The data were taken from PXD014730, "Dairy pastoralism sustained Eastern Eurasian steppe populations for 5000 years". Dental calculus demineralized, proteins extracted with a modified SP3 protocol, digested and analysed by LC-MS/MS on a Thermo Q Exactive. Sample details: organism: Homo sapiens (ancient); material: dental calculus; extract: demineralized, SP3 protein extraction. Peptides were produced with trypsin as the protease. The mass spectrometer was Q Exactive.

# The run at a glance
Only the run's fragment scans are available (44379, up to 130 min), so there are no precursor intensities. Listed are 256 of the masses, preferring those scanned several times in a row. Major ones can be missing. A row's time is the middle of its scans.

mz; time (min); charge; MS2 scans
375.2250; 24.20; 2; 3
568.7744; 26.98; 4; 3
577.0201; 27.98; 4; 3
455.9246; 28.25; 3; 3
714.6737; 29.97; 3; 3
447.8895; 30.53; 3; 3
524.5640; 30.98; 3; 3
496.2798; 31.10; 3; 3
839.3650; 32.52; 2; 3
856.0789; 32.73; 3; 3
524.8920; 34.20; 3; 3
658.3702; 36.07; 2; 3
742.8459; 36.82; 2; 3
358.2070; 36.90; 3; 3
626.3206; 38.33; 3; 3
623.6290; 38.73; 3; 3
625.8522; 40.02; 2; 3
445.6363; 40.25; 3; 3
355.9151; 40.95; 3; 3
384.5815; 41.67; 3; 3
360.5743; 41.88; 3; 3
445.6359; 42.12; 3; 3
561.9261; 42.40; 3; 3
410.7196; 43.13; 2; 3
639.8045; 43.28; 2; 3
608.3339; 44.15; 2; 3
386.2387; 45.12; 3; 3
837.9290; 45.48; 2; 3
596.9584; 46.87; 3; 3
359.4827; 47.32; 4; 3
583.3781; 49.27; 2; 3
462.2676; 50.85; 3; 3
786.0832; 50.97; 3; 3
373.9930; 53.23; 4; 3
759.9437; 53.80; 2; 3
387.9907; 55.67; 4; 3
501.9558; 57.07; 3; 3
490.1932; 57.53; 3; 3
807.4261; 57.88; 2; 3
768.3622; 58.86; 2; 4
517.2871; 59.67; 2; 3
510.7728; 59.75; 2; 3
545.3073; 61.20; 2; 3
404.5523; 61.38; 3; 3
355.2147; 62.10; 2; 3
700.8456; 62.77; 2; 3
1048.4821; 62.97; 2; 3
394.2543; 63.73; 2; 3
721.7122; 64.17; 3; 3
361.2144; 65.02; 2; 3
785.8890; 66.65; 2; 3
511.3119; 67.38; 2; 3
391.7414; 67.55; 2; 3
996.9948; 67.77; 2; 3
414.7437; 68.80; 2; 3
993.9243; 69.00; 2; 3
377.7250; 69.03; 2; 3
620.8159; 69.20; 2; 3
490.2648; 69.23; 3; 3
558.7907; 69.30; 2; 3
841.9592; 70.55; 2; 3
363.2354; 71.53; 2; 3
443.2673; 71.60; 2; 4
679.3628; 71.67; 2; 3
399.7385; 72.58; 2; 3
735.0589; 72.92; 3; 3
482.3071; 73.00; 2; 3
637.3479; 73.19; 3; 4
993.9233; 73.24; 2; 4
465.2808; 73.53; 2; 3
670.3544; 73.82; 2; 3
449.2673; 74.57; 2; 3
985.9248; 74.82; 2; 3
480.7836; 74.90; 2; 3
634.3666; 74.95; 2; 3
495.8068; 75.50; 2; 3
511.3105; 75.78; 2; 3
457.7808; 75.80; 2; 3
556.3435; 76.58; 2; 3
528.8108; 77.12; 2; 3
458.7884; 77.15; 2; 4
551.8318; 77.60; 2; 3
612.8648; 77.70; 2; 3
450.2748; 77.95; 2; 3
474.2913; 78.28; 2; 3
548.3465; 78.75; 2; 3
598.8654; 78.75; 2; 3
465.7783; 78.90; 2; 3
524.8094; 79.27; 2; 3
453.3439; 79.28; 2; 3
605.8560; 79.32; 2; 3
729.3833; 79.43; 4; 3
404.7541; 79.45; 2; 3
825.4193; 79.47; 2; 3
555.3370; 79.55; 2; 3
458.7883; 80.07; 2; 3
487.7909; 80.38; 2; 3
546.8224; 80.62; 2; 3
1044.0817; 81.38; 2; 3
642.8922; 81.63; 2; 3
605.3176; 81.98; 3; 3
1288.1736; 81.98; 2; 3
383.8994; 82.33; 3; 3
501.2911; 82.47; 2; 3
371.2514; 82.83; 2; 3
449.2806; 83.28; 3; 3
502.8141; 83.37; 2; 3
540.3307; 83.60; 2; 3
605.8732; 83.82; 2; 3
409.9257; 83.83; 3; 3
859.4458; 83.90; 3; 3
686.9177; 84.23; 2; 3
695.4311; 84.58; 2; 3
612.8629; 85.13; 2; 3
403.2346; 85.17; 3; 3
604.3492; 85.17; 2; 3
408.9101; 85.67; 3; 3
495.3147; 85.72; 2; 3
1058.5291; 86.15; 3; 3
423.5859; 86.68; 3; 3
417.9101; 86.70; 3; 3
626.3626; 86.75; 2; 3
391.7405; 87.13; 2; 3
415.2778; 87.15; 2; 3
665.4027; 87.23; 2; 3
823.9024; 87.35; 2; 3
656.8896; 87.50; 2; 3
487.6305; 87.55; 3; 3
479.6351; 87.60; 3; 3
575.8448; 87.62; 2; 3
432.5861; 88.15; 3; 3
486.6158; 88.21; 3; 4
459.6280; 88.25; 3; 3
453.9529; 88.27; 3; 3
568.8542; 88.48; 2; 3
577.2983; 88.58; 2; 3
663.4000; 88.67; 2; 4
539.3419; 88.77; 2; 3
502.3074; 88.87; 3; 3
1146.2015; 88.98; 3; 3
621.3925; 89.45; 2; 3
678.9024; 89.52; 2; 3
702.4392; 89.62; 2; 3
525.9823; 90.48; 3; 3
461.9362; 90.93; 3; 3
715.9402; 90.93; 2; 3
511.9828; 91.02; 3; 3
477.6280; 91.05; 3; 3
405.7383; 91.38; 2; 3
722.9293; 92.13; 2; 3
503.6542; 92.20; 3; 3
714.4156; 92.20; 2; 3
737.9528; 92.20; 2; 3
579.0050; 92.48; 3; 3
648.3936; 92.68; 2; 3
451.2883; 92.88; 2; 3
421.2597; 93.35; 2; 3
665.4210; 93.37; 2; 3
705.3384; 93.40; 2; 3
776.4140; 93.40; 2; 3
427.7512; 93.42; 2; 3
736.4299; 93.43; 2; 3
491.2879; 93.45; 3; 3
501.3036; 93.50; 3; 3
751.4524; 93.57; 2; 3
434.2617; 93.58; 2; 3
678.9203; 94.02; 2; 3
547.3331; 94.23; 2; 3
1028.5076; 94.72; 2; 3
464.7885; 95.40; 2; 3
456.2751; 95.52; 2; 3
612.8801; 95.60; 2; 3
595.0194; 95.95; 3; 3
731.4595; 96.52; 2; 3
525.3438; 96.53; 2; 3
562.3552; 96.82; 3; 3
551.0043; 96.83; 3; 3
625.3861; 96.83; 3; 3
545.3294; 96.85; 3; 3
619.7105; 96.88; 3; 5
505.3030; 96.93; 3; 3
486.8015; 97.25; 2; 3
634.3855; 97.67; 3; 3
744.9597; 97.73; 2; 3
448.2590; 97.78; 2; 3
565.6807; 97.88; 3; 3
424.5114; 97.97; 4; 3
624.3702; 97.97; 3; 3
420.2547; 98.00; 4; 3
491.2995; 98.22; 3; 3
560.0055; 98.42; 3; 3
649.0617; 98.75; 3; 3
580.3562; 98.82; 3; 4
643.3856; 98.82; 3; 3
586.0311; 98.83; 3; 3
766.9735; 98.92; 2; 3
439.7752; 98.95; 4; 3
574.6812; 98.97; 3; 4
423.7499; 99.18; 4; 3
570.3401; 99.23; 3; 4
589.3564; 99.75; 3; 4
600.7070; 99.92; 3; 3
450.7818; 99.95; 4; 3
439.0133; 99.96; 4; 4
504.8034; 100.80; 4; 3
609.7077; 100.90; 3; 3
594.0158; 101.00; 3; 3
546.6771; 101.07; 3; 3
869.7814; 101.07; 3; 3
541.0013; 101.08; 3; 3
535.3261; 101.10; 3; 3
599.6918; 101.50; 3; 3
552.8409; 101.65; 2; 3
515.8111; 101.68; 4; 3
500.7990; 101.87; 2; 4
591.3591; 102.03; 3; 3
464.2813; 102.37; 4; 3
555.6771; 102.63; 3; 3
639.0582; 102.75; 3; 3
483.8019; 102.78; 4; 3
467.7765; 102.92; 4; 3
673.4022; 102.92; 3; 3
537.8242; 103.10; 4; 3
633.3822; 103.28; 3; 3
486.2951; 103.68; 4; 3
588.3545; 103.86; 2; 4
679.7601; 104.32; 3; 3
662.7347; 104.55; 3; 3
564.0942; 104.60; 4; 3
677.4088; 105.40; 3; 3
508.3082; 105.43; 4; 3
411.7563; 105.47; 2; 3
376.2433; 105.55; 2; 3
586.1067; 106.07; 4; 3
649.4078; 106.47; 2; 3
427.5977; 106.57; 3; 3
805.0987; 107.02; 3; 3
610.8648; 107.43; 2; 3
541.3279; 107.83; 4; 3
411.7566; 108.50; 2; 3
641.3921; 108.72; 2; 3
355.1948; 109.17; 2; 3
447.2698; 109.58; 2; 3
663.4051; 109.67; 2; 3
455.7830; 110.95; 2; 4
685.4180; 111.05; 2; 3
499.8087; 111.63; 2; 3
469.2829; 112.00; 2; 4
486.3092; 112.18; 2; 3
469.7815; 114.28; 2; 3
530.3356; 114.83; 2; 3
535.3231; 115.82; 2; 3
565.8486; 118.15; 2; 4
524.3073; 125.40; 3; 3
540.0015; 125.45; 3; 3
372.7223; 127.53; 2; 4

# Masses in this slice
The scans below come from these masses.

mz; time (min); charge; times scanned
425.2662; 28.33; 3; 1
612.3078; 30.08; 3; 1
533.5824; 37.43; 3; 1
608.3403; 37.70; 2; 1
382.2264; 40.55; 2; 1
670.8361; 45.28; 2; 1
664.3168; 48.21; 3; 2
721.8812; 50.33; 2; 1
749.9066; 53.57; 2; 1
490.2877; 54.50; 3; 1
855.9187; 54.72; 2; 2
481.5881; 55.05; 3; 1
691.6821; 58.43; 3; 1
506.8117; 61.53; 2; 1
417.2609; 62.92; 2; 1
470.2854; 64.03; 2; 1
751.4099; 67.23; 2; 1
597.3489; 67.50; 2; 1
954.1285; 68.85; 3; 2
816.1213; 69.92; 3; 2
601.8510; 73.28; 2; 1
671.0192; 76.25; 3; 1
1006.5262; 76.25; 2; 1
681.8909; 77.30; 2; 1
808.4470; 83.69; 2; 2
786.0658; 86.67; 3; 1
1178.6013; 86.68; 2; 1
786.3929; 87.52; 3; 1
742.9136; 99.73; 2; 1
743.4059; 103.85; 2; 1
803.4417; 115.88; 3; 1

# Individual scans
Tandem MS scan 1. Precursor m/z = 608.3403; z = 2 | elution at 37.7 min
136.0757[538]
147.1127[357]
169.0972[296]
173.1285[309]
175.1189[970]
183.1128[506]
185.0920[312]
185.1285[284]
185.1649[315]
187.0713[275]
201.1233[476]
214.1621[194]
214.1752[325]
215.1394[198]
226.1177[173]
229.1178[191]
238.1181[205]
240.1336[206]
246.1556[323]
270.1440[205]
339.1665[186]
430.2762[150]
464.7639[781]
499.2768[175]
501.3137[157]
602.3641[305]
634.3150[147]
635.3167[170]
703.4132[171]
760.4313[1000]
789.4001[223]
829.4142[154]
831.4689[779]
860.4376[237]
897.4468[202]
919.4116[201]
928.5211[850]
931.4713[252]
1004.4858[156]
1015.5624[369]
Marked peaks: 175.1189 = y1 +R, 430.2762 = y4 +AAL, 501.3137 = y5 +A, 602.3641 = y6 +T, 703.4132 = y7 +T, 760.4313 = y8 +G, 831.4689 = y9 +A, 928.5211 = y10 +P, 464.7639 = y10++, 1015.5624 = y11 +S, 201.1233 = b2 +VT, 499.2768 = y11-H2O++, 183.1128 = b2-H2O, 270.1440 = b3-H2O, 173.1285 = a2, 169.0972 = internal PA, 185.0920 = internal SP, 185.1285 = internal AL, 226.1177 = internal PAG
ID: VTSPAGTTAAALR, almost certain, 99%

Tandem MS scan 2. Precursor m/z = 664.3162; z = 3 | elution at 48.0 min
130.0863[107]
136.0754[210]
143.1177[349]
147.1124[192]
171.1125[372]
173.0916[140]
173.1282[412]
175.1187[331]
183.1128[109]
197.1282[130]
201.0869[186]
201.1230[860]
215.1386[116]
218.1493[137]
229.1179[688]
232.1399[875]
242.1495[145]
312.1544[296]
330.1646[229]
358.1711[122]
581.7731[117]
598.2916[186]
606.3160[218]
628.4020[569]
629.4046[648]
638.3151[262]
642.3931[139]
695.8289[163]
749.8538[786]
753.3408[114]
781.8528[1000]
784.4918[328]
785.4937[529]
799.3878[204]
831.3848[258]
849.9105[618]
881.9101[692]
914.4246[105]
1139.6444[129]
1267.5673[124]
Marked peaks: 175.1187 = y1 +R, 232.1399 = y2 +G, 598.2916 = y6, 581.7731 = y10++, 638.3151 = y11++ +I, 695.8289 = y12++ +D, 753.3408 = y13++ +D, 781.8528 = y14++ +G, 831.3848 = y15++ +V, 881.9101 = y16++ +T, 229.1179 = b2 +VE, 330.1646 = b3 +T, 606.3160 = y11-CH4SO++, 749.8538 = y14-CH4SO++, 799.3878 = y15-CH4SO++, 849.9105 = y16-CH4SO++, 312.1544 = b3-H2O, 201.1230 = a2
ID: VETVGDDIAW[+3.9949]M[+15.9949]RPGPDGR, more likely than not, 80%; or VETVGDDIAW[+3.9949]MRP[+15.9949]GPDGR, less likely, 5%

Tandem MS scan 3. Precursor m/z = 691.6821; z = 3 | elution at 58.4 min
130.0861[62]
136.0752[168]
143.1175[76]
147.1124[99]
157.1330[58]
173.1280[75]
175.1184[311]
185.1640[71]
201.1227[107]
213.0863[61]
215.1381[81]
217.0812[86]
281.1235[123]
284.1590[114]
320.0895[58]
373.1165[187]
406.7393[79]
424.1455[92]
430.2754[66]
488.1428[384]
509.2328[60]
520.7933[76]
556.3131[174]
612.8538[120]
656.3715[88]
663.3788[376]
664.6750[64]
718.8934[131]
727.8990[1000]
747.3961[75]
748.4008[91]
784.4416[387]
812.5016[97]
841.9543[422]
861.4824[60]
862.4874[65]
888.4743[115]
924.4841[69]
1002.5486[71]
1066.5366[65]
Marked peaks: 175.1184 = y1 +R, 430.2754 = y4 +ALA, 656.3715 = y6 +PE, 406.7393 = y7++ +R, 520.7933 = y9++ +VE, 556.3131 = y10++ +A, 612.8538 = y11++ +L, 663.3788 = y12++ +T, 727.8990 = y13++ +E, 784.4416 = y14++ +I, 841.9543 = y15++ +D, 924.4841 = y8-NH3, 718.8934 = y13-H2O++, 373.1165 = b4-H2O, 488.1428 = b5-H2O, 215.1381 = internal TL, 320.0895 = internal GM[+15.9949]D
ID: EGGM[+15.9949]DIETLAVERPEALAR, almost certain, 99%

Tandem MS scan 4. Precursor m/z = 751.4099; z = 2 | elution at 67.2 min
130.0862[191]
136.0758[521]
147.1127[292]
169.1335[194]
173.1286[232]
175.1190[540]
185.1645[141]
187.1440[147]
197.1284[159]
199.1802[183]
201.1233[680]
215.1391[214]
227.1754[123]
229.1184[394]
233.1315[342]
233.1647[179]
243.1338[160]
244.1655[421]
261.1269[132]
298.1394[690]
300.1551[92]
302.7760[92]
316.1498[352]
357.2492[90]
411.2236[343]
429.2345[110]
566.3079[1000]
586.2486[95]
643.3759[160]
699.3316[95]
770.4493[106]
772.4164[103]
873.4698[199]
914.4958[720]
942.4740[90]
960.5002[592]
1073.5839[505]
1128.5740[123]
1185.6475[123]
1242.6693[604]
Marked peaks: 147.1127 = y1 +K, 244.1655 = y2 +P, 357.2492 = y3 +L, 643.3759 = y7, 772.4164 = y8 +E, 873.4698 = y9 +T, 960.5002 = y10 +S, 1073.5839 = y11 +I, 229.1184 = b2 +DL, 316.1498 = b3 +S, 429.2345 = b4 +I, 130.0862 = y1-NH3, 298.1394 = b3-H2O, 411.2236 = b4-H2O, 201.1233 = a2, 199.1802 = internal II-CO, 227.1754 = internal II
ID: DLSIISTEGASALPK, almost certain, 99%

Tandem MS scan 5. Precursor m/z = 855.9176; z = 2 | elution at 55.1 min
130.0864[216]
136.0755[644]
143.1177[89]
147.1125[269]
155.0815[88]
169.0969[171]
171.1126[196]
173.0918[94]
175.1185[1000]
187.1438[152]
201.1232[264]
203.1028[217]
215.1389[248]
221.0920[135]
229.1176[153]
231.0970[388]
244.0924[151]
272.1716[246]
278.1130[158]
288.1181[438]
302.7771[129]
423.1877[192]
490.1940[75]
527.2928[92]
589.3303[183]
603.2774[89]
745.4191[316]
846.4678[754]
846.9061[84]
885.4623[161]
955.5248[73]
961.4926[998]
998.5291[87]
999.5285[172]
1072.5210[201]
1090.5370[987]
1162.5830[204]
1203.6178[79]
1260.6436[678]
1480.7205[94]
Marked peaks: 175.1185 = y1 +R, 589.3303 = y5, 745.4191 = y7 +GV, 846.4678 = y8 +T, 961.4926 = y9 +N[+0.9840], 1090.5370 = y10 +E, 1203.6178 = y11 +L, 1260.6436 = y12 +G, 1480.7205 = y14 +GY, 231.0970 = b2 +TE, 288.1181 = b3 +G, 1072.5210 = y10-H2O, 490.1940 = b5-H2O, 603.2774 = b6-H2O, 203.1028 = a2, 846.9061 = precursor-H2O++, 143.1177 = internal GL-CO, 171.1126 = internal GL, 187.1438 = internal LT-CO, 215.1389 = internal LT, 221.0920 = internal GY, 278.1130 = internal GYG, 136.0755 = imm Y
ID: TEGYGLEN[+0.9840]TGVALTER, almost certain, 99%

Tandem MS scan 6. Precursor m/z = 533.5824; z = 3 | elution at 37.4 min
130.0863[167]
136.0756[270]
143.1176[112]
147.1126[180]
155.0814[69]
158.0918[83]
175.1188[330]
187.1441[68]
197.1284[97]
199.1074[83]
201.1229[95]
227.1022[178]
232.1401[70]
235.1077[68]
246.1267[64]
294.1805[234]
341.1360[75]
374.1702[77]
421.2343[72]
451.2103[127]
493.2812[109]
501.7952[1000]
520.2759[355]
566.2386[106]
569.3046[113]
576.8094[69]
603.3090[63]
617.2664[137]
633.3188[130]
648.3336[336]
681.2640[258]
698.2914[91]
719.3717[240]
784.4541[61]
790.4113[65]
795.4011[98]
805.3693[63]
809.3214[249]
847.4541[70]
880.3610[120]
Marked peaks: 147.1126 = y1 +K, 294.1805 = y2 +F, 520.2759 = y4 +PE, 648.3336 = y6 +GA, 719.3717 = y7 +A, 790.4113 = y8 +A, 451.2103 = b3 +RFM[+15.9949], 566.2386 = b4 +D, 681.2640 = b5 +D, 341.1360 = b5++, 809.3214 = b6 +Q, 880.3610 = b7 +A, 130.0863 = y1-NH3, 617.2664 = b5-CH4SO, 199.1074 = internal PE-CO, 227.1022 = internal PE, 374.1702 = internal PEF
ID: RFM[+15.9949]DDQAAGAPEFK, almost certain, 99%

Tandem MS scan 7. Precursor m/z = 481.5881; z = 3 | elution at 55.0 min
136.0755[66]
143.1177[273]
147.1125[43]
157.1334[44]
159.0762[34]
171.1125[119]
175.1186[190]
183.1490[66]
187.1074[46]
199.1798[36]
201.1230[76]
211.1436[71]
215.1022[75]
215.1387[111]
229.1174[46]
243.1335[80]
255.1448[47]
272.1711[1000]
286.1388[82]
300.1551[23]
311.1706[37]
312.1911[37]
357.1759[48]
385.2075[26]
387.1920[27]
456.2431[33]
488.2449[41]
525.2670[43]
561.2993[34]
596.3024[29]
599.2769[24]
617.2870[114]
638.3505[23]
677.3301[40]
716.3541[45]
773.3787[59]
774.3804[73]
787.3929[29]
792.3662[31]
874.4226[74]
Marked peaks: 175.1186 = y1 +R, 272.1711 = y2 +P, 488.2449 = y4 +TD, 617.2870 = y5 +E, 716.3541 = y6 +V, 787.3929 = y7 +A, 874.4226 = y8 +S, 171.1125 = b2 +AV, 385.2075 = b4 +VD, 456.2431 = b5 +A, 255.1448 = y2-NH3, 599.2769 = y5-H2O, 638.3505 = b7-H2O, 143.1177 = a2, 159.0762 = internal SA, 187.1074 = internal VD-CO, 201.1230 = internal IS, 215.1022 = internal VD, 229.1174 = internal VE, 286.1388 = internal VDA, 300.1551 = internal DAI
ID: AVVDAISAVETDPR, almost certain, 99%

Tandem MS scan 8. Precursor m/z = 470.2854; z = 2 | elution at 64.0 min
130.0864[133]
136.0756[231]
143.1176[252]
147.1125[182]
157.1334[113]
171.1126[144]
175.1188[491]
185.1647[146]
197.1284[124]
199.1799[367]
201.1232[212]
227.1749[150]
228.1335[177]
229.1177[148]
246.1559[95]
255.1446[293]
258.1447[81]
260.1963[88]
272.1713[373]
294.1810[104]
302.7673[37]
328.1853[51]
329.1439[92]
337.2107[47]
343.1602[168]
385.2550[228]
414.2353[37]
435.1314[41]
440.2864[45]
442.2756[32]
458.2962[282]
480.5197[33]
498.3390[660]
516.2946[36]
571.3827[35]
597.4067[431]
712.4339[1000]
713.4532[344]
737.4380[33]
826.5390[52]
Marked peaks: 175.1188 = y1 +R, 272.1713 = y2 +P, 385.2550 = y3 +I, 498.3390 = y4 +L, 597.4067 = y5 +V, 712.4339 = y6 +D, 228.1335 = b3 +GGI, 343.1602 = b4 +D, 255.1446 = y2-NH3, 143.1176 = internal GI-CO, 171.1126 = internal GI, 199.1799 = internal LI-CO, 201.1232 = internal ID-CO, 227.1749 = internal LI, 229.1177 = internal ID, 328.1853 = internal IDV
ID: GGIDVLIPR, almost certain, 99%

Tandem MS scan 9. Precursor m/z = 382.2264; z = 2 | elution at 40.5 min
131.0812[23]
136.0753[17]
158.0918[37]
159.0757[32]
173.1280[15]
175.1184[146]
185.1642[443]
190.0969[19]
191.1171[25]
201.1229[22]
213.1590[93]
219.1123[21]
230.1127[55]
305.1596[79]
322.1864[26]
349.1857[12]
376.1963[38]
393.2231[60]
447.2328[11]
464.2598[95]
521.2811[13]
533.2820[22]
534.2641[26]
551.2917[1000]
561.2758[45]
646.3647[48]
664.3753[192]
Marked peaks: 175.1184 = y1 +R, 322.1864 = y2 +F, 393.2231 = y3 +A, 464.2598 = y4 +A, 551.2917 = y5 +S, 664.3753 = y6 +L, 213.1590 = b2 +VL, 158.0918 = y1-NH3, 305.1596 = y2-NH3, 376.1963 = y3-NH3, 447.2328 = y4-NH3, 533.2820 = y5-H2O, 534.2641 = y5-NH3, 646.3647 = y6-H2O, 185.1642 = a2, 131.0812 = internal SA-CO, 159.0757 = internal SA, 173.1280 = internal LS-CO, 191.1171 = internal AF-CO, 201.1229 = internal LS, 219.1123 = internal AF, 230.1127 = internal SAA
ID: VLSAAFR, almost certain, 99%

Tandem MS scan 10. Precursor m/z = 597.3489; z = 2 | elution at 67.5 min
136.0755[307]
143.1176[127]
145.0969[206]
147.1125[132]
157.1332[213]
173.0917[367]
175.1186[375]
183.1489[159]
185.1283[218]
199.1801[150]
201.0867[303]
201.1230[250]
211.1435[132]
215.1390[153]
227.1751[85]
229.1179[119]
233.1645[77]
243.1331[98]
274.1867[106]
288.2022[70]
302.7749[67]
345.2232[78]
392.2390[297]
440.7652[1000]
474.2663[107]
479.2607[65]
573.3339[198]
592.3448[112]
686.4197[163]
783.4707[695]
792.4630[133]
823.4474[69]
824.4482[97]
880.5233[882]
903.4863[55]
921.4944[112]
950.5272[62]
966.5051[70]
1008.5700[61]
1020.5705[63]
Marked peaks: 175.1186 = y1 +R, 274.1867 = y2 +V, 345.2232 = y3 +A, 474.2663 = y4 +E, 573.3339 = y5 +V, 686.4197 = y6 +L, 783.4707 = y7 +P, 392.2390 = y7++, 880.5233 = y8 +P, 440.7652 = y8++, 201.0867 = b2 +EA, 173.0917 = a2, 157.1332 = internal AL-CO, 183.1489 = internal LP-CO, 185.1283 = internal AL, 201.1230 = internal VE-CO, 211.1435 = internal LP, 229.1179 = internal VE
ID: EALPPLVEAVR, almost certain, 99%

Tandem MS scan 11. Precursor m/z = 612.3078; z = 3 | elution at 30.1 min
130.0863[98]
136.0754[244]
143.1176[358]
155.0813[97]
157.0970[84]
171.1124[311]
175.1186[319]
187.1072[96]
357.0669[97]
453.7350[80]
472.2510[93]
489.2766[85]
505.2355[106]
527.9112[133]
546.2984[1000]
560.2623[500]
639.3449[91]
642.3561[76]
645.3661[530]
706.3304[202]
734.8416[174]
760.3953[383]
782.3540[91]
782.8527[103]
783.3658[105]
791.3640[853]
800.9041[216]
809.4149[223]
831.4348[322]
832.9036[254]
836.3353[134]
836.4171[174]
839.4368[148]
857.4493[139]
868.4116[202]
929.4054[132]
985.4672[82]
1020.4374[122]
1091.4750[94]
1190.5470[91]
Marked peaks: 175.1186 = y1 +R, 489.2766 = y4 +SVQ, 546.2984 = y5 +G, 645.3661 = y6 +V, 760.3953 = y7 +D, 831.4348 = y8 +A, 187.1072 = b2 +VS, 1190.5470 = b12, 472.2510 = y4-NH3
ID: VSVTRN[+0.9840]GGTMADVGSVQR, more likely than not, 80%

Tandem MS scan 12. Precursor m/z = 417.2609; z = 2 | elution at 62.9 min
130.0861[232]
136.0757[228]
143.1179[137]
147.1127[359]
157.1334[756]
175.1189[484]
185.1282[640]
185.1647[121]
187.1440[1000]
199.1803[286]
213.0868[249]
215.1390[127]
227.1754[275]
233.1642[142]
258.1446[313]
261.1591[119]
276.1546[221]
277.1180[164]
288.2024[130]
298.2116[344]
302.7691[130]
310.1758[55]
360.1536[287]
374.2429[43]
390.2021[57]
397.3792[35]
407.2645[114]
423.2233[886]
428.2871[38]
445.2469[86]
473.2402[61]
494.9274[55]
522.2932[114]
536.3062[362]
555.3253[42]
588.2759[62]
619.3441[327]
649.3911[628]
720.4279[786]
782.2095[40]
Marked peaks: 147.1127 = y1 +K, 276.1546 = y2 +E, 423.2233 = y3 +F, 536.3062 = y4 +I, 649.3911 = y5 +L, 185.1282 = b2 +AL, 298.2116 = b3 +L, 130.0861 = y1-NH3, 258.1446 = y2-H2O, 157.1334 = a2, 199.1803 = internal LL-CO, 227.1754 = internal LL, 233.1642 = internal IF-CO, 261.1591 = internal IF, 277.1180 = internal FE, 374.2429 = internal LIF, 390.2021 = internal IFE
ID: ALLIFEK, almost certain, 98%

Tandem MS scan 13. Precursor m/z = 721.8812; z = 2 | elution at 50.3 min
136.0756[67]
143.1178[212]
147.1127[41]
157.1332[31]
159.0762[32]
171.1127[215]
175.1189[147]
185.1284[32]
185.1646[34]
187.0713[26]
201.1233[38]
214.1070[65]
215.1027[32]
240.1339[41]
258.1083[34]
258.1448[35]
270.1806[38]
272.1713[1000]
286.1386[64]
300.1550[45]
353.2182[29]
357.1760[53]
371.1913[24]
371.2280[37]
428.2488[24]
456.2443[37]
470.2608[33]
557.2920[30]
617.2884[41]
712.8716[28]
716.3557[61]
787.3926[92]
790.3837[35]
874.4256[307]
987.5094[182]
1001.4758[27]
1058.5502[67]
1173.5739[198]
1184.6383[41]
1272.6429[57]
Same neutral mass as scan 7, in a different charge state, but 5 min earlier. Recurring here: scan 7's b2, b5, y1, y2, y5, y6, y7 and y8.
Marked peaks: 175.1189 = y1 +R, 272.1713 = y2 +P, 617.2884 = y5 +ETD, 716.3557 = y6 +V, 787.3926 = y7 +A, 874.4256 = y8 +S, 987.5094 = y9 +I, 1058.5502 = y10 +A, 1173.5739 = y11 +D, 1272.6429 = y12 +V, 171.1127 = b2 +AV, 270.1806 = b3 +V, 456.2443 = b5 +DA, 143.1178 = a2, 428.2488 = a5, 712.8716 = precursor-H2O++, 157.1332 = internal AI-CO, 159.0762 = internal SA, 185.1284 = internal AI, 187.0713 = internal DA, 201.1233 = internal IS, 215.1027 = internal VD, 240.1339 = internal SAV-H2O, 258.1448 = internal SAV, 286.1386 = internal VDA, 300.1550 = internal DAI, 371.2280 = internal ISAV
ID: AVVDAISAVETDPR, almost certain, 99%

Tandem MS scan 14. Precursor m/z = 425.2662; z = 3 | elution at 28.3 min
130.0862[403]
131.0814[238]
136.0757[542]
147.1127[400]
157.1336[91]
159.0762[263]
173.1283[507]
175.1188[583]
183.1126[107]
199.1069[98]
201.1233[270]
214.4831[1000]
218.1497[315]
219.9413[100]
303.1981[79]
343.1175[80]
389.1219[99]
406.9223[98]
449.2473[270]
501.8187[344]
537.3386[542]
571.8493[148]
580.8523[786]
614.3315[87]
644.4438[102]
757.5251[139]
Marked peaks: 147.1127 = y1 +K, 218.1497 = y2 +A, 644.4438 = y6, 757.5251 = y7 +L, 501.8187 = y10++ +GST, 537.3386 = y11++ +A, 580.8523 = y12++ +S, 201.1233 = b2 +LS, 130.0862 = y1-NH3, 571.8493 = y12-H2O++, 183.1126 = b2-H2O, 173.1283 = a2, 131.0814 = internal SA-CO, 159.0762 = internal SA
ID: LSAGSTLKKAVAK, highly likely, 95%

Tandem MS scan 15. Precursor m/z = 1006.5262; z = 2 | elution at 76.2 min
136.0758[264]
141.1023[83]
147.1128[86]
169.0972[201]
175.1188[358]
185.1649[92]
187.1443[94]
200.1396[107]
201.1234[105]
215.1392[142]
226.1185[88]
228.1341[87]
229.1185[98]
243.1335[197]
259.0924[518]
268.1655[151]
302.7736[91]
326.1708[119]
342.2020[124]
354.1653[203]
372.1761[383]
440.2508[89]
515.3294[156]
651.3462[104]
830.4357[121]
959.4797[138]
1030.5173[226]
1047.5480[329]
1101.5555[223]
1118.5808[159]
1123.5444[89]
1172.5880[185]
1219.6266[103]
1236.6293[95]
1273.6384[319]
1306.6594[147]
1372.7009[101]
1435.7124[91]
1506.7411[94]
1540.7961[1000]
Marked peaks: 175.1188 = y1 +R, 515.3294 = y5, 830.4357 = y8 +AED, 959.4797 = y9 +E, 1030.5173 = y10 +A, 1101.5555 = y11 +A, 1172.5880 = y12 +A, 1273.6384 = y13 +T, 1372.7009 = y14 +V, 1540.7961 = y16 +PA, 259.0924 = b2 +EE, 372.1761 = b3 +L, 354.1653 = b3-H2O, 141.1023 = internal PA-CO, 169.0972 = internal PA, 201.1234 = internal VT, 215.1392 = internal EL-CO, 243.1335 = internal EL, 268.1655 = internal VPA, 342.2020 = internal ELV, 440.2508 = internal PAVTA
ID: EELVPAVTAAAEAEDVAVAR via the M+1 peak, almost certain, 99%

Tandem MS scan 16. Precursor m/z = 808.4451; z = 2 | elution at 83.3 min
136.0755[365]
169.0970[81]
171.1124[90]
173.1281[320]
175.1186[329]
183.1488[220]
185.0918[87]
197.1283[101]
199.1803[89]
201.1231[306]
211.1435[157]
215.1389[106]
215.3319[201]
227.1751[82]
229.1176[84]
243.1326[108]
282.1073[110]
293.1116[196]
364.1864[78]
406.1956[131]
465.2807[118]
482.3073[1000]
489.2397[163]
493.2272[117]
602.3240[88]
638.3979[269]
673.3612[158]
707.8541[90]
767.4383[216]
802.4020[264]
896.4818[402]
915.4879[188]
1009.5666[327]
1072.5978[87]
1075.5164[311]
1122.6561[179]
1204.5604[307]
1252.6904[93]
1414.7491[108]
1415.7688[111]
Marked peaks: 175.1186 = y1 +R, 482.3073 = y4 +PPL, 638.3979 = y6 +GV, 767.4383 = y7 +E, 896.4818 = y8 +E, 1009.5666 = y9 +L, 1122.6561 = y10 +L, 1414.7491 = y12 +YE, 201.1231 = b2 +TV, 364.1864 = b3 +Y, 493.2272 = b4 +E, 465.2807 = y4-NH3, 173.1281 = a2, 183.1488 = internal PL-CO, 197.1283 = internal VP, 199.1803 = internal LL-CO, 211.1435 = internal PL, 215.1389 = internal EL-CO, 227.1751 = internal LL, 243.1326 = internal EL, 293.1116 = internal YE, 406.1956 = internal YEL, 136.0755 = imm Y
ID: TVYELLEEGVPPLR via the M+1 peak, almost certain, 99%

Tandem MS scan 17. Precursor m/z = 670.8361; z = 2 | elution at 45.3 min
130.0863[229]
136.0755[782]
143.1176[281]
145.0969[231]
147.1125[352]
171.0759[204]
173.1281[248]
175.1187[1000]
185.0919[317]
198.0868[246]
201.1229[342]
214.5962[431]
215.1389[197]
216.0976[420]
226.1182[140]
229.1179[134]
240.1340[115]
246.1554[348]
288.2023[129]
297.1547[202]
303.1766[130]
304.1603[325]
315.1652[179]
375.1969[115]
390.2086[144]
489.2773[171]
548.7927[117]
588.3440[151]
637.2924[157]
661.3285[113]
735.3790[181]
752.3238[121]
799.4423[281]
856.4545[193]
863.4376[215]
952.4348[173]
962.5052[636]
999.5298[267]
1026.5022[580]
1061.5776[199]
Marked peaks: 175.1187 = y1 +R, 246.1554 = y2 +A, 303.1766 = y3 +G, 390.2086 = y4 +S, 489.2773 = y5 +V, 588.3440 = y6 +V, 735.3790 = y7 +M[+15.9949], 863.4376 = y8 +Q, 1026.5022 = y9 +Y, 216.0976 = b2 +NT, 315.1652 = b3 +V, 799.4423 = y8-CH4SO, 962.5052 = y9-CH4SO, 1061.5776 = y10-CH4SO, 198.0868 = b2-H2O, 297.1547 = b3-H2O, 173.1281 = internal TV-CO, 201.1229 = internal TV, 136.0755 = imm Y
ID: NTVYQM[+15.9949]VVSGAR, almost certain, 99%

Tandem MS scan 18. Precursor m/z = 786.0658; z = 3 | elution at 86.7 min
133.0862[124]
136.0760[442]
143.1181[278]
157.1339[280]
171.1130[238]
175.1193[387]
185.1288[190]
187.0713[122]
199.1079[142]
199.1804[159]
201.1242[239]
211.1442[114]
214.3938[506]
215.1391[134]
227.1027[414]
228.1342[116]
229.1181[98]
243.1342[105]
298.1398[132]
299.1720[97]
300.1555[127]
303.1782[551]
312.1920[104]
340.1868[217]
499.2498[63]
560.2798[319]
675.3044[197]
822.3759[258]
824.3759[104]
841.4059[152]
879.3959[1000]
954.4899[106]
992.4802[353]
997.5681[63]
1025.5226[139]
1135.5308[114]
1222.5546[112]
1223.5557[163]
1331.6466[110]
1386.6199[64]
Marked peaks: 175.1193 = y1 +R, 303.1782 = y2 +Q, 560.2798 = y5 +AAD, 675.3044 = y6 +D, 822.3759 = y7 +F, 879.3959 = y8 +G, 992.4802 = y9 +I, 171.1130 = b2 +AV, 499.2498 = b5 +DNV, 841.4059 = b8 +NDI, 954.4899 = b9 +I, 1025.5226 = b10 +A, 824.3759 = b8-NH3, 143.1181 = a2, 157.1339 = internal IA-CO, 185.1288 = internal IA, 187.0713 = internal DA, 199.1079 = internal PE-CO, 201.1242 = internal DI-CO, 215.1391 = internal EI-CO, 227.1027 = internal PE, 229.1181 = internal DI, 243.1342 = internal EI, 298.1398 = internal APE, 340.1868 = internal PEI
ID: AVDNVNDIIAPEIIGFDAADQR, almost certain, 99%

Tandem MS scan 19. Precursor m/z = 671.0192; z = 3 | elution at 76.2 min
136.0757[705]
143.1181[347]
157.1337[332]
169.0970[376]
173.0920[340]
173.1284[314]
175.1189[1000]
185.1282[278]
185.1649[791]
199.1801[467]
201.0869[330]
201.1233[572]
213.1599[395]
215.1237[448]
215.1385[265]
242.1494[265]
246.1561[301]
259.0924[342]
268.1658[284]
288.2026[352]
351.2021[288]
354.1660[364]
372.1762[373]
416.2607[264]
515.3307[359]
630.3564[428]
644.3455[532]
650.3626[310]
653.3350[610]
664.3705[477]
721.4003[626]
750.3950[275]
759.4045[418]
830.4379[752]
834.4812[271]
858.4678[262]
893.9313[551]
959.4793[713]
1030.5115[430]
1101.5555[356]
Marked peaks: 175.1189 = y1 +R, 246.1561 = y2 +A, 416.2607 = y4 +AV, 515.3307 = y5 +V, 630.3564 = y6 +D, 759.4045 = y7 +E, 830.4379 = y8 +A, 959.4793 = y9 +E, 1030.5115 = y10 +A, 1101.5555 = y11 +A, 259.0924 = b2 +EE, 372.1762 = b3 +L, 354.1660 = b3-H2O, 242.1494 = internal AVA, 268.1658 = internal VPA
ID: EELVPAVTAAAEAEDVAVAR, almost certain, 99%

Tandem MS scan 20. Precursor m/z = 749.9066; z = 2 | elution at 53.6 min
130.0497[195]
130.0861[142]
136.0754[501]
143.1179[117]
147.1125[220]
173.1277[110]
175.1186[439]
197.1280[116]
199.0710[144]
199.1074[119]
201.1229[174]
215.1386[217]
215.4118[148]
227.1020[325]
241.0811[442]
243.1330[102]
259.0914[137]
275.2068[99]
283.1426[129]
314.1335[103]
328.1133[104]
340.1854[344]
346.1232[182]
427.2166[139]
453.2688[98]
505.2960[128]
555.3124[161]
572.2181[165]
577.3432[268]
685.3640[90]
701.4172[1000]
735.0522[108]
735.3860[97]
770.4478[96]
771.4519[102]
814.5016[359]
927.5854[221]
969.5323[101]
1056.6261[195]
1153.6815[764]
Marked peaks: 147.1125 = y1 +K, 275.2068 = y2 +K, 505.2960 = y4 +TE, 701.4172 = y6 +PV, 814.5016 = y7 +L, 927.5854 = y8 +L, 1056.6261 = y9 +E, 1153.6815 = y10 +P, 577.3432 = y10++, 130.0497 = b1 +[+42.0106]-S, 259.0914 = b2 +E, 346.1232 = b3 +S, 572.2181 = b5 +PE, 130.0861 = y1-NH3, 241.0811 = b2-H2O, 328.1133 = b3-H2O, 173.1277 = internal VT-CO, 197.1280 = internal PV, 199.1074 = internal PE-CO, 201.1229 = internal VT, 215.1386 = internal EL-CO, 227.1020 = internal PE, 243.1330 = internal EL, 314.1335 = internal ESP, 340.1854 = internal PEL, 427.2166 = internal SPEL, 453.2688 = internal PELL, 555.3124 = internal PVTEK
ID: [+42.0106]-SESPELLPVTEKK, almost certain, 99%

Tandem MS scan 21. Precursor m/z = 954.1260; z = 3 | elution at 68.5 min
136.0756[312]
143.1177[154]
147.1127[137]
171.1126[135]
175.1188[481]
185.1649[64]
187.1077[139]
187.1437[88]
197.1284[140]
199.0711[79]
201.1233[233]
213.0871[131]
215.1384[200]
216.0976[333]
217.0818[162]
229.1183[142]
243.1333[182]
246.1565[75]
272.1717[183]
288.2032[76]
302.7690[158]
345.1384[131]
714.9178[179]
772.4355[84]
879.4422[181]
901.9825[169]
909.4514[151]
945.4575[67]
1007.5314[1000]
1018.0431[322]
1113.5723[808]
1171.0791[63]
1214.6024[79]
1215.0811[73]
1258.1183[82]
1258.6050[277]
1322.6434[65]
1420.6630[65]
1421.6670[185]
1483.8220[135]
Marked peaks: 175.1188 = y1 +R, 714.9178 = y13++, 772.4355 = y14++ +D, 901.9825 = y16++ +C[+57.0215]V, 1007.5314 = y18++ +PN, 1113.5723 = y20++ +PD, 1171.0791 = y21++ +D, 1214.6024 = y22++ +S, 1258.1183 = y23++ +S, 1322.6434 = y24++ +Q[+0.9840], 216.0976 = b2 +SQ, 345.1384 = b3 +Q[+0.9840], 199.0711 = b2-NH3, 143.1177 = internal AV-CO, 171.1126 = internal AV, 197.1284 = internal PV, 201.1233 = internal VE-CO, 213.0871 = internal DP, 217.0818 = internal Q[+0.9840]S, 229.1183 = internal VE, 136.0756 = imm Y
ID: SQQ[+0.9840]SSDPDPNC[+57.0215]VDRPVEGYLAVAVVR via the M+1 peak, more likely than not, 80%; or SQ[+0.9840]QSSDPDPNC[+57.0215]VDRPVEGYLAVAVVR via the M+1 peak, less likely, 5%

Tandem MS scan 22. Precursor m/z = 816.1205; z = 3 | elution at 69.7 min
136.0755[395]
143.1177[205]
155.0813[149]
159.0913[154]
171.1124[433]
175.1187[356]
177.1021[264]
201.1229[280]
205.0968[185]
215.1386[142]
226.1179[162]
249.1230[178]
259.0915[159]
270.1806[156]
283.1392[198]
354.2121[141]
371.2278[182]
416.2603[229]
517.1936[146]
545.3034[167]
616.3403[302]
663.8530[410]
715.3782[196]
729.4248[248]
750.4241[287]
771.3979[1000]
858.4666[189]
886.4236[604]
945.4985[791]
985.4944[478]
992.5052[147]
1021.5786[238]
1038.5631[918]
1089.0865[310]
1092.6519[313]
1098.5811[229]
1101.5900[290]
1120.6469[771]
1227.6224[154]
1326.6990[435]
Marked peaks: none made
ID: not identified

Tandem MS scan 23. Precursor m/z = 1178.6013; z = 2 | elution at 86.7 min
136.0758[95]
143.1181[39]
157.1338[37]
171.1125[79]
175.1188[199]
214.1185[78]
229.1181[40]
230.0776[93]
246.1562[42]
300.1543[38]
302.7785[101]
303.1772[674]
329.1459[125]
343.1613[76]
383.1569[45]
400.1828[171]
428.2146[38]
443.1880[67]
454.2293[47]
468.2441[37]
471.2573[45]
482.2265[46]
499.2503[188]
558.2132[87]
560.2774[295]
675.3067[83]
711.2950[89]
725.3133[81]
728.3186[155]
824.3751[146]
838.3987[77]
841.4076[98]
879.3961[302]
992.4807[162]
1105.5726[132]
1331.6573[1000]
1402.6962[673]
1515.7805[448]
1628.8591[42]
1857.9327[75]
Same neutral mass as scan 18, at another charge and at about the same time. Shared peaks include that scan's b5, b8, y1, y2, y5, y6, y8 and y9.
Marked peaks: 175.1188 = y1 +R, 303.1772 = y2 +Q, 560.2774 = y5 +AAD, 675.3067 = y6 +D, 879.3961 = y8 +GF, 992.4807 = y9 +I, 1105.5726 = y10 +I, 1331.6573 = y12 +PE, 1402.6962 = y13 +A, 1515.7805 = y14 +I, 1628.8591 = y15 +I, 1857.9327 = y17 +ND, 171.1125 = b2 +AV, 400.1828 = b4 +DN, 499.2503 = b5 +V, 728.3186 = b7 +ND, 841.4076 = b8 +I, 383.1569 = b4-NH3, 482.2265 = b5-NH3, 711.2950 = b7-NH3, 824.3751 = b8-NH3, 143.1181 = a2, 471.2573 = a5, 214.1185 = internal NV, 229.1181 = internal DI, 230.0776 = internal DN, 329.1459 = internal VDN, 343.1613 = internal NDI, 428.2146 = internal VDNV, 443.1880 = internal DNVN
ID: AVDNVNDIIAPEIIGFDAADQR, highly likely, 90%

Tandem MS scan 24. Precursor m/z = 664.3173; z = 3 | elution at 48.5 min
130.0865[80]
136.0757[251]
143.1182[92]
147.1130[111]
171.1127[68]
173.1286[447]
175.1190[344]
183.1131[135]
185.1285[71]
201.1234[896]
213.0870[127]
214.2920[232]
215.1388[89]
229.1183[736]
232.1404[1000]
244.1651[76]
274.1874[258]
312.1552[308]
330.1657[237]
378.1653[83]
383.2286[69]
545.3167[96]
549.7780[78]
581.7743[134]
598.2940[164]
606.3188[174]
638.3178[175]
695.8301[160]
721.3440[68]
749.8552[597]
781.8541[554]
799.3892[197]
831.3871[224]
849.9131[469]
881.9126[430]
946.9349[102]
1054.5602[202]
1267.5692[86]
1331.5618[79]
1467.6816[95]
Marked peaks: 175.1190 = y1 +R, 232.1404 = y2 +G, 598.2940 = y6, 581.7743 = y10++, 638.3178 = y11++ +I, 695.8301 = y12++ +D, 781.8541 = y14++ +GD, 831.3871 = y15++ +V, 881.9126 = y16++ +T, 229.1183 = b2 +VE, 330.1657 = b3 +T, 549.7780 = y10-CH4SO++, 606.3188 = y11-CH4SO++, 749.8552 = y14-CH4SO++, 799.3892 = y15-CH4SO++, 849.9131 = y16-CH4SO++, 312.1552 = b3-H2O, 201.1234 = a2, 185.1285 = internal IA, 213.0870 = internal PD
ID: VETVGDDIAW[+3.9949]M[+15.9949]RPGPDGR, more likely than not, 80%

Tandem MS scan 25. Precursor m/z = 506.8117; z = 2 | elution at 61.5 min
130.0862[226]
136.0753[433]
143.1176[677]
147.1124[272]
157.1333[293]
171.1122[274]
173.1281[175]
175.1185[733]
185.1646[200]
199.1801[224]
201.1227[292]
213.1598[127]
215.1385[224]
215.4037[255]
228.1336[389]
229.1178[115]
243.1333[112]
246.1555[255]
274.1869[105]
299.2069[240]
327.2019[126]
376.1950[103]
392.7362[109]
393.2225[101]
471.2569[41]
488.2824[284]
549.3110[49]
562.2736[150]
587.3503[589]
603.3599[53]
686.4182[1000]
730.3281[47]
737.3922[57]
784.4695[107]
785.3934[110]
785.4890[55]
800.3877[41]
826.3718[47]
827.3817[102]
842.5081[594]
Marked peaks: 175.1185 = y1 +R, 246.1555 = y2 +A, 488.2824 = y4 +LE, 587.3503 = y5 +V, 686.4182 = y6 +V, 785.4890 = y7 +V, 842.5081 = y8 +G, 171.1122 = b2 +GL, 228.1336 = b3 +G, 327.2019 = b4 +V, 471.2569 = y4-NH3, 143.1176 = a2, 299.2069 = a4, 185.1646 = internal VL-CO, 213.1598 = internal VL, 215.1385 = internal LE-CO, 243.1333 = internal LE
ID: GLGVVVLEAR, almost certain, 99%

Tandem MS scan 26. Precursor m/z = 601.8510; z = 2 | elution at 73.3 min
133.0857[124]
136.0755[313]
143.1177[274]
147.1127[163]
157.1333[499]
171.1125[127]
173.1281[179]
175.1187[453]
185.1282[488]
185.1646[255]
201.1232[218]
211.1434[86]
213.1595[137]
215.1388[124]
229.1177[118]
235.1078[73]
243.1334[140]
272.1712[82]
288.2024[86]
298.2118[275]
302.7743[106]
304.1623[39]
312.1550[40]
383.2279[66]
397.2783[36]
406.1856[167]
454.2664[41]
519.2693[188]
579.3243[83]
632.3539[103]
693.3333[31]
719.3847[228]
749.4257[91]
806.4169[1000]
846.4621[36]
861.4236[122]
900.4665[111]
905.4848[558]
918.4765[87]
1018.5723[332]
Marked peaks: 175.1187 = y1 +R, 406.1856 = y3 +AC[+57.0215], 519.2693 = y4 +L, 632.3539 = y5 +L, 719.3847 = y6 +S, 806.4169 = y7 +S, 905.4848 = y8 +V, 1018.5723 = y9 +L, 185.1282 = b2 +AI, 298.2118 = b3 +L, 397.2783 = b4 +V, 157.1333 = a2, 173.1281 = internal SL-CO, 185.1646 = internal LV-CO, 201.1232 = internal SL, 213.1595 = internal LV
ID: AILVSSLLAC[+57.0215]R, almost certain, 99%

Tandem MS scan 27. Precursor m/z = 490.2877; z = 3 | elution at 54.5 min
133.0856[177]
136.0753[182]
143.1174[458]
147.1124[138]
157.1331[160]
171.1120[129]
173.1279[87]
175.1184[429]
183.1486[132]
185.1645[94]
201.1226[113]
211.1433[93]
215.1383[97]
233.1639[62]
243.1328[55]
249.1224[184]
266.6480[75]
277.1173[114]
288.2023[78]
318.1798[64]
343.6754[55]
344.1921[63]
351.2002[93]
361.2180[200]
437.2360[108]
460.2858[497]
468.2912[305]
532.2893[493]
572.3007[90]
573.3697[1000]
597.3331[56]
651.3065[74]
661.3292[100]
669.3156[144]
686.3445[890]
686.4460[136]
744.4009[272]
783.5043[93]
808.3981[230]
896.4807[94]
Marked peaks: 175.1184 = y1 +R, 288.2023 = y2 +L, 573.3697 = y5 +TAL, 686.4460 = y6 +L, 783.5043 = y7 +P, 686.3445 = b6, 896.4807 = b8 +PL, 669.3156 = b6-NH3, 157.1331 = a2
ID: ALLQEMPLTALLR, about even, 45%

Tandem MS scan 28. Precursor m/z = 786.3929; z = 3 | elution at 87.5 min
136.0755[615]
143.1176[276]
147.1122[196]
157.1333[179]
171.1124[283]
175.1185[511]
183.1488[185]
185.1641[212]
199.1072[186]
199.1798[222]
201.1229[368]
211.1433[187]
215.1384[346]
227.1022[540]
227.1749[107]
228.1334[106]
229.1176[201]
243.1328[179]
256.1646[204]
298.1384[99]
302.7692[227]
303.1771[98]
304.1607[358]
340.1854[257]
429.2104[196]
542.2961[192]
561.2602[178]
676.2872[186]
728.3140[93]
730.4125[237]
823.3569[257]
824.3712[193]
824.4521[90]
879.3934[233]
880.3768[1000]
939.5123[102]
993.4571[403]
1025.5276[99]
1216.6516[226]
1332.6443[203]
Against scan 23, this peptide measures about 0.97 Da heavier. Shared peaks include scan 23's b2, b7 and y1. Moved by the same mass: that scan's y5 to 561.2602, y6 to 676.2872, y8 to 880.3768, y9 to 993.4571, y12 to 1332.6443.
Marked peaks: 175.1185 = y1 +R, 304.1607 = y2 +Q[+0.9840], 561.2602 = y5 +AAD, 676.2872 = y6 +D, 823.3569 = y7 +F, 880.3768 = y8 +G, 993.4571 = y9 +I, 1332.6443 = y12 +PEI, 171.1124 = b2 +AV, 728.3140 = b7, 1025.5276 = b10 +IIA, 824.3712 = b8-NH3, 143.1176 = a2, 199.1072 = internal PE-CO, 199.1798 = internal II-CO, 201.1229 = internal DI-CO, 215.1384 = internal EI-CO, 227.1022 = internal PE, 227.1749 = internal II, 229.1176 = internal DI, 243.1328 = internal EI, 298.1384 = internal APE, 340.1854 = internal PEI
ID: AVDNVNDIIAPEIIGFDAADQ[+0.9840]R, highly likely, 90%

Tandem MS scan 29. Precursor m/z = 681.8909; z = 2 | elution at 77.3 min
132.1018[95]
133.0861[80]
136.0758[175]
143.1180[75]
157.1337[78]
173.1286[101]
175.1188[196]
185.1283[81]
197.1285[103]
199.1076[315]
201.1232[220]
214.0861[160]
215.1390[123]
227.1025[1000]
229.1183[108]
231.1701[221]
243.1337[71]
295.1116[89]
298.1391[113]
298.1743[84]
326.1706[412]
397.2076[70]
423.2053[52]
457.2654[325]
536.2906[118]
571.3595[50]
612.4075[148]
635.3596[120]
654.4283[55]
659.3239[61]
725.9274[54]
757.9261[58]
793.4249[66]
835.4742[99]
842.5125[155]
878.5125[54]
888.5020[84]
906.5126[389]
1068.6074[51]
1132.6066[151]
Marked peaks: 132.1018 = y1 +L, 231.1701 = y2 +V, 457.2654 = y4 +PE, 295.1116 = b2 +FM[+15.9949], 423.2053 = b3 +K, 536.2906 = b4 +I, 635.3596 = b5 +V, 835.4742 = b7 +SL, 906.5126 = b8 +A, 1132.6066 = b10 +PE, 571.3595 = b5-CH4SO, 842.5125 = b8-CH4SO, 888.5020 = b8-H2O, 1068.6074 = b10-CH4SO, 878.5125 = a8, 298.1391 = internal APE, 326.1706 = internal PEV, 397.2076 = internal APEV
ID: FM[+15.9949]KIVSLAPEVL, more likely than not, 65%; or FM[+15.9949]KIVSLAPEVI, less likely, 35%

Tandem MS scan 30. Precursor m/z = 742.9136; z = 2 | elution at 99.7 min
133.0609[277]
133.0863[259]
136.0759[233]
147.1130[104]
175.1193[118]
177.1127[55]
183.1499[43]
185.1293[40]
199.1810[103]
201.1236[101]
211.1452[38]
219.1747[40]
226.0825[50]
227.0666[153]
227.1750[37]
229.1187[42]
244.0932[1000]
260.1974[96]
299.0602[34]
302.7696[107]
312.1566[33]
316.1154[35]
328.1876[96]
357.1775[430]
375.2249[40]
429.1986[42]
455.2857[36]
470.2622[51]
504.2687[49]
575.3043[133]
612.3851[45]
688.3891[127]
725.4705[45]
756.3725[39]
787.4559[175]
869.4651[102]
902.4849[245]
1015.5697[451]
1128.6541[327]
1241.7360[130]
Marked peaks: 147.1130 = y1 +K, 260.1974 = y2 +L, 375.2249 = y3 +D, 504.2687 = y4 +E, 575.3043 = y5 +A, 688.3891 = y6 +L, 787.4559 = y7 +V, 902.4849 = y8 +D, 1015.5697 = y9 +L, 1128.6541 = y10 +I, 1241.7360 = y11 +I, 244.0932 = b2 +DQ, 357.1775 = b3 +I, 470.2622 = b4 +I, 226.0825 = b2-H2O, 227.0666 = b2-NH3, 185.1293 = internal LA, 199.1810 = internal II-CO, 201.1236 = internal LD-CO, 227.1750 = internal II, 229.1187 = internal LD, 316.1154 = internal AED, 328.1876 = internal LDV, 429.1986 = internal LAED, 455.2857 = internal IILD
ID: DQIILDVLAEDLK, almost certain, 99%

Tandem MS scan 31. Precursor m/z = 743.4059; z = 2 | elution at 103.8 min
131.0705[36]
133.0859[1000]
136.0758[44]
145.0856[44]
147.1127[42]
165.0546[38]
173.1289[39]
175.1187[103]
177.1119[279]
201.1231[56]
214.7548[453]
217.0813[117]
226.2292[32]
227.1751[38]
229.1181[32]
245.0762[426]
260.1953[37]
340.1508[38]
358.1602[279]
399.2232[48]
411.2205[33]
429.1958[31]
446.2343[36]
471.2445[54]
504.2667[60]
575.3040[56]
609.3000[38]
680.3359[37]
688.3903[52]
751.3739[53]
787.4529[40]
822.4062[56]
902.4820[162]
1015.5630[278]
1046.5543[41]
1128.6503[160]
Relative to scan 30, this peptide measures about 0.98 Da heavier. The peaks in common include scan 30's y2, y4, y5, y6, y7, y8, y9 and y10. Shifted by that mass: scan 30's b2 to 245.0762, b3 to 358.1602, b4 to 471.2445.
Marked peaks: 147.1127 = y1 +K, 260.1953 = y2 +L, 504.2667 = y4 +ED, 575.3040 = y5 +A, 688.3903 = y6 +L, 787.4529 = y7 +V, 902.4820 = y8 +D, 1015.5630 = y9 +L, 1128.6503 = y10 +I, 245.0762 = b2 +DQ[+0.9840], 358.1602 = b3 +I, 471.2445 = b4 +I, 340.1508 = b3-H2O, 217.0813 = a2, 201.1231 = internal LD-CO, 227.1751 = internal II, 229.1181 = internal LD, 399.2232 = internal DVLA, 429.1958 = internal LAED
ID: DQ[+0.9840]IILDVLAEDLK, almost certain, 98%

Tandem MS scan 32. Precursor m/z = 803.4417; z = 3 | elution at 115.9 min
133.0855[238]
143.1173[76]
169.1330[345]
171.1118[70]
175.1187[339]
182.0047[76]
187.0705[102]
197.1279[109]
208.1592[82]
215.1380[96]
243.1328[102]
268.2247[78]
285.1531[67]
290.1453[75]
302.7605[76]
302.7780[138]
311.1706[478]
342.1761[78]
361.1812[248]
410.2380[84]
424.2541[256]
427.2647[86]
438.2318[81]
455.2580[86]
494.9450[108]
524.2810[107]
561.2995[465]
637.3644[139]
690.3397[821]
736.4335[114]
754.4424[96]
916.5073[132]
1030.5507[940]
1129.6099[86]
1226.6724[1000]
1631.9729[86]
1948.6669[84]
Marked peaks: 175.1187 = y1 +R, 290.1453 = y2 +D, 361.1812 = y3 +A, 561.2995 = y5 +SL, 690.3397 = y6 +E, 916.5073 = y8 +LI, 1030.5507 = y9 +N, 1129.6099 = y10 +V, 1226.6724 = y11 +P, 171.1118 = b2 +VA, 285.1531 = b3 +N, 342.1761 = b4 +G, 455.2580 = b5 +I, 754.4424 = b8 +VSI, 438.2318 = b5-NH3, 736.4335 = b8-H2O, 143.1173 = a2, 427.2647 = a5, 169.1330 = internal PV-CO, 187.0705 = internal EG, 197.1279 = internal PV, 215.1380 = internal IE-CO, 243.1328 = internal IE, 311.1706 = internal PVN, 424.2541 = internal PVNL
ID: VANGIVSIIEGEPVNLIESLADR, almost certain, 99%

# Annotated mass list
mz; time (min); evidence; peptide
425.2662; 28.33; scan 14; LSAGSTLKKAVAK
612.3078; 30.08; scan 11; VSVTRN[+0.9840]GGTMADVGSVQR (uncertain)
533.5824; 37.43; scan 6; RFM[+15.9949]DDQAAGAPEFK
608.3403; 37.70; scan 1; VTSPAGTTAAALR
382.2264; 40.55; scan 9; VLSAAFR
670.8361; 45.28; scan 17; NTVYQM[+15.9949]VVSGAR
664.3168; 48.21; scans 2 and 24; VETVGDDIAW[+3.9949]M[+15.9949]RPGPDGR (uncertain)
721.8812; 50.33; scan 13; AVVDAISAVETDPR
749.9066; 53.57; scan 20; [+42.0106]-SESPELLPVTEKK
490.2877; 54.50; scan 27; ALLQEMPLTALLR (only a guess)
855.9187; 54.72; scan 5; TEGYGLEN[+0.9840]TGVALTER
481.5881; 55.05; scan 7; AVVDAISAVETDPR
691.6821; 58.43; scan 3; EGGM[+15.9949]DIETLAVERPEALAR
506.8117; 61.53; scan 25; GLGVVVLEAR
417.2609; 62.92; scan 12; ALLIFEK
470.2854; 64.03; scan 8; GGIDVLIPR
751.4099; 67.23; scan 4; DLSIISTEGASALPK
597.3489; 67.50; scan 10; EALPPLVEAVR
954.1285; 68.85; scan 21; SQQ[+0.9840]SSDPDPNC[+57.0215]VDRPVEGYLAVAVVR via the M+1 peak (uncertain)
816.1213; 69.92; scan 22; unassigned
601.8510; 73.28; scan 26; AILVSSLLAC[+57.0215]R
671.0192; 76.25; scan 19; EELVPAVTAAAEAEDVAVAR
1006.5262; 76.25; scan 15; EELVPAVTAAAEAEDVAVAR via the M+1 peak
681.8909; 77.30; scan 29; FM[+15.9949]KIVSLAPEVL (I or L uncertain)
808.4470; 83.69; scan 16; TVYELLEEGVPPLR via the M+1 peak
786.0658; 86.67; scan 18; AVDNVNDIIAPEIIGFDAADQR
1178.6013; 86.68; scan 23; AVDNVNDIIAPEIIGFDAADQR
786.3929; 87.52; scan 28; AVDNVNDIIAPEIIGFDAADQ[+0.9840]R
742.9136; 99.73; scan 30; DQIILDVLAEDLK
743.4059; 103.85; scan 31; DQ[+0.9840]IILDVLAEDLK
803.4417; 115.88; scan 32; VANGIVSIIEGEPVNLIESLADR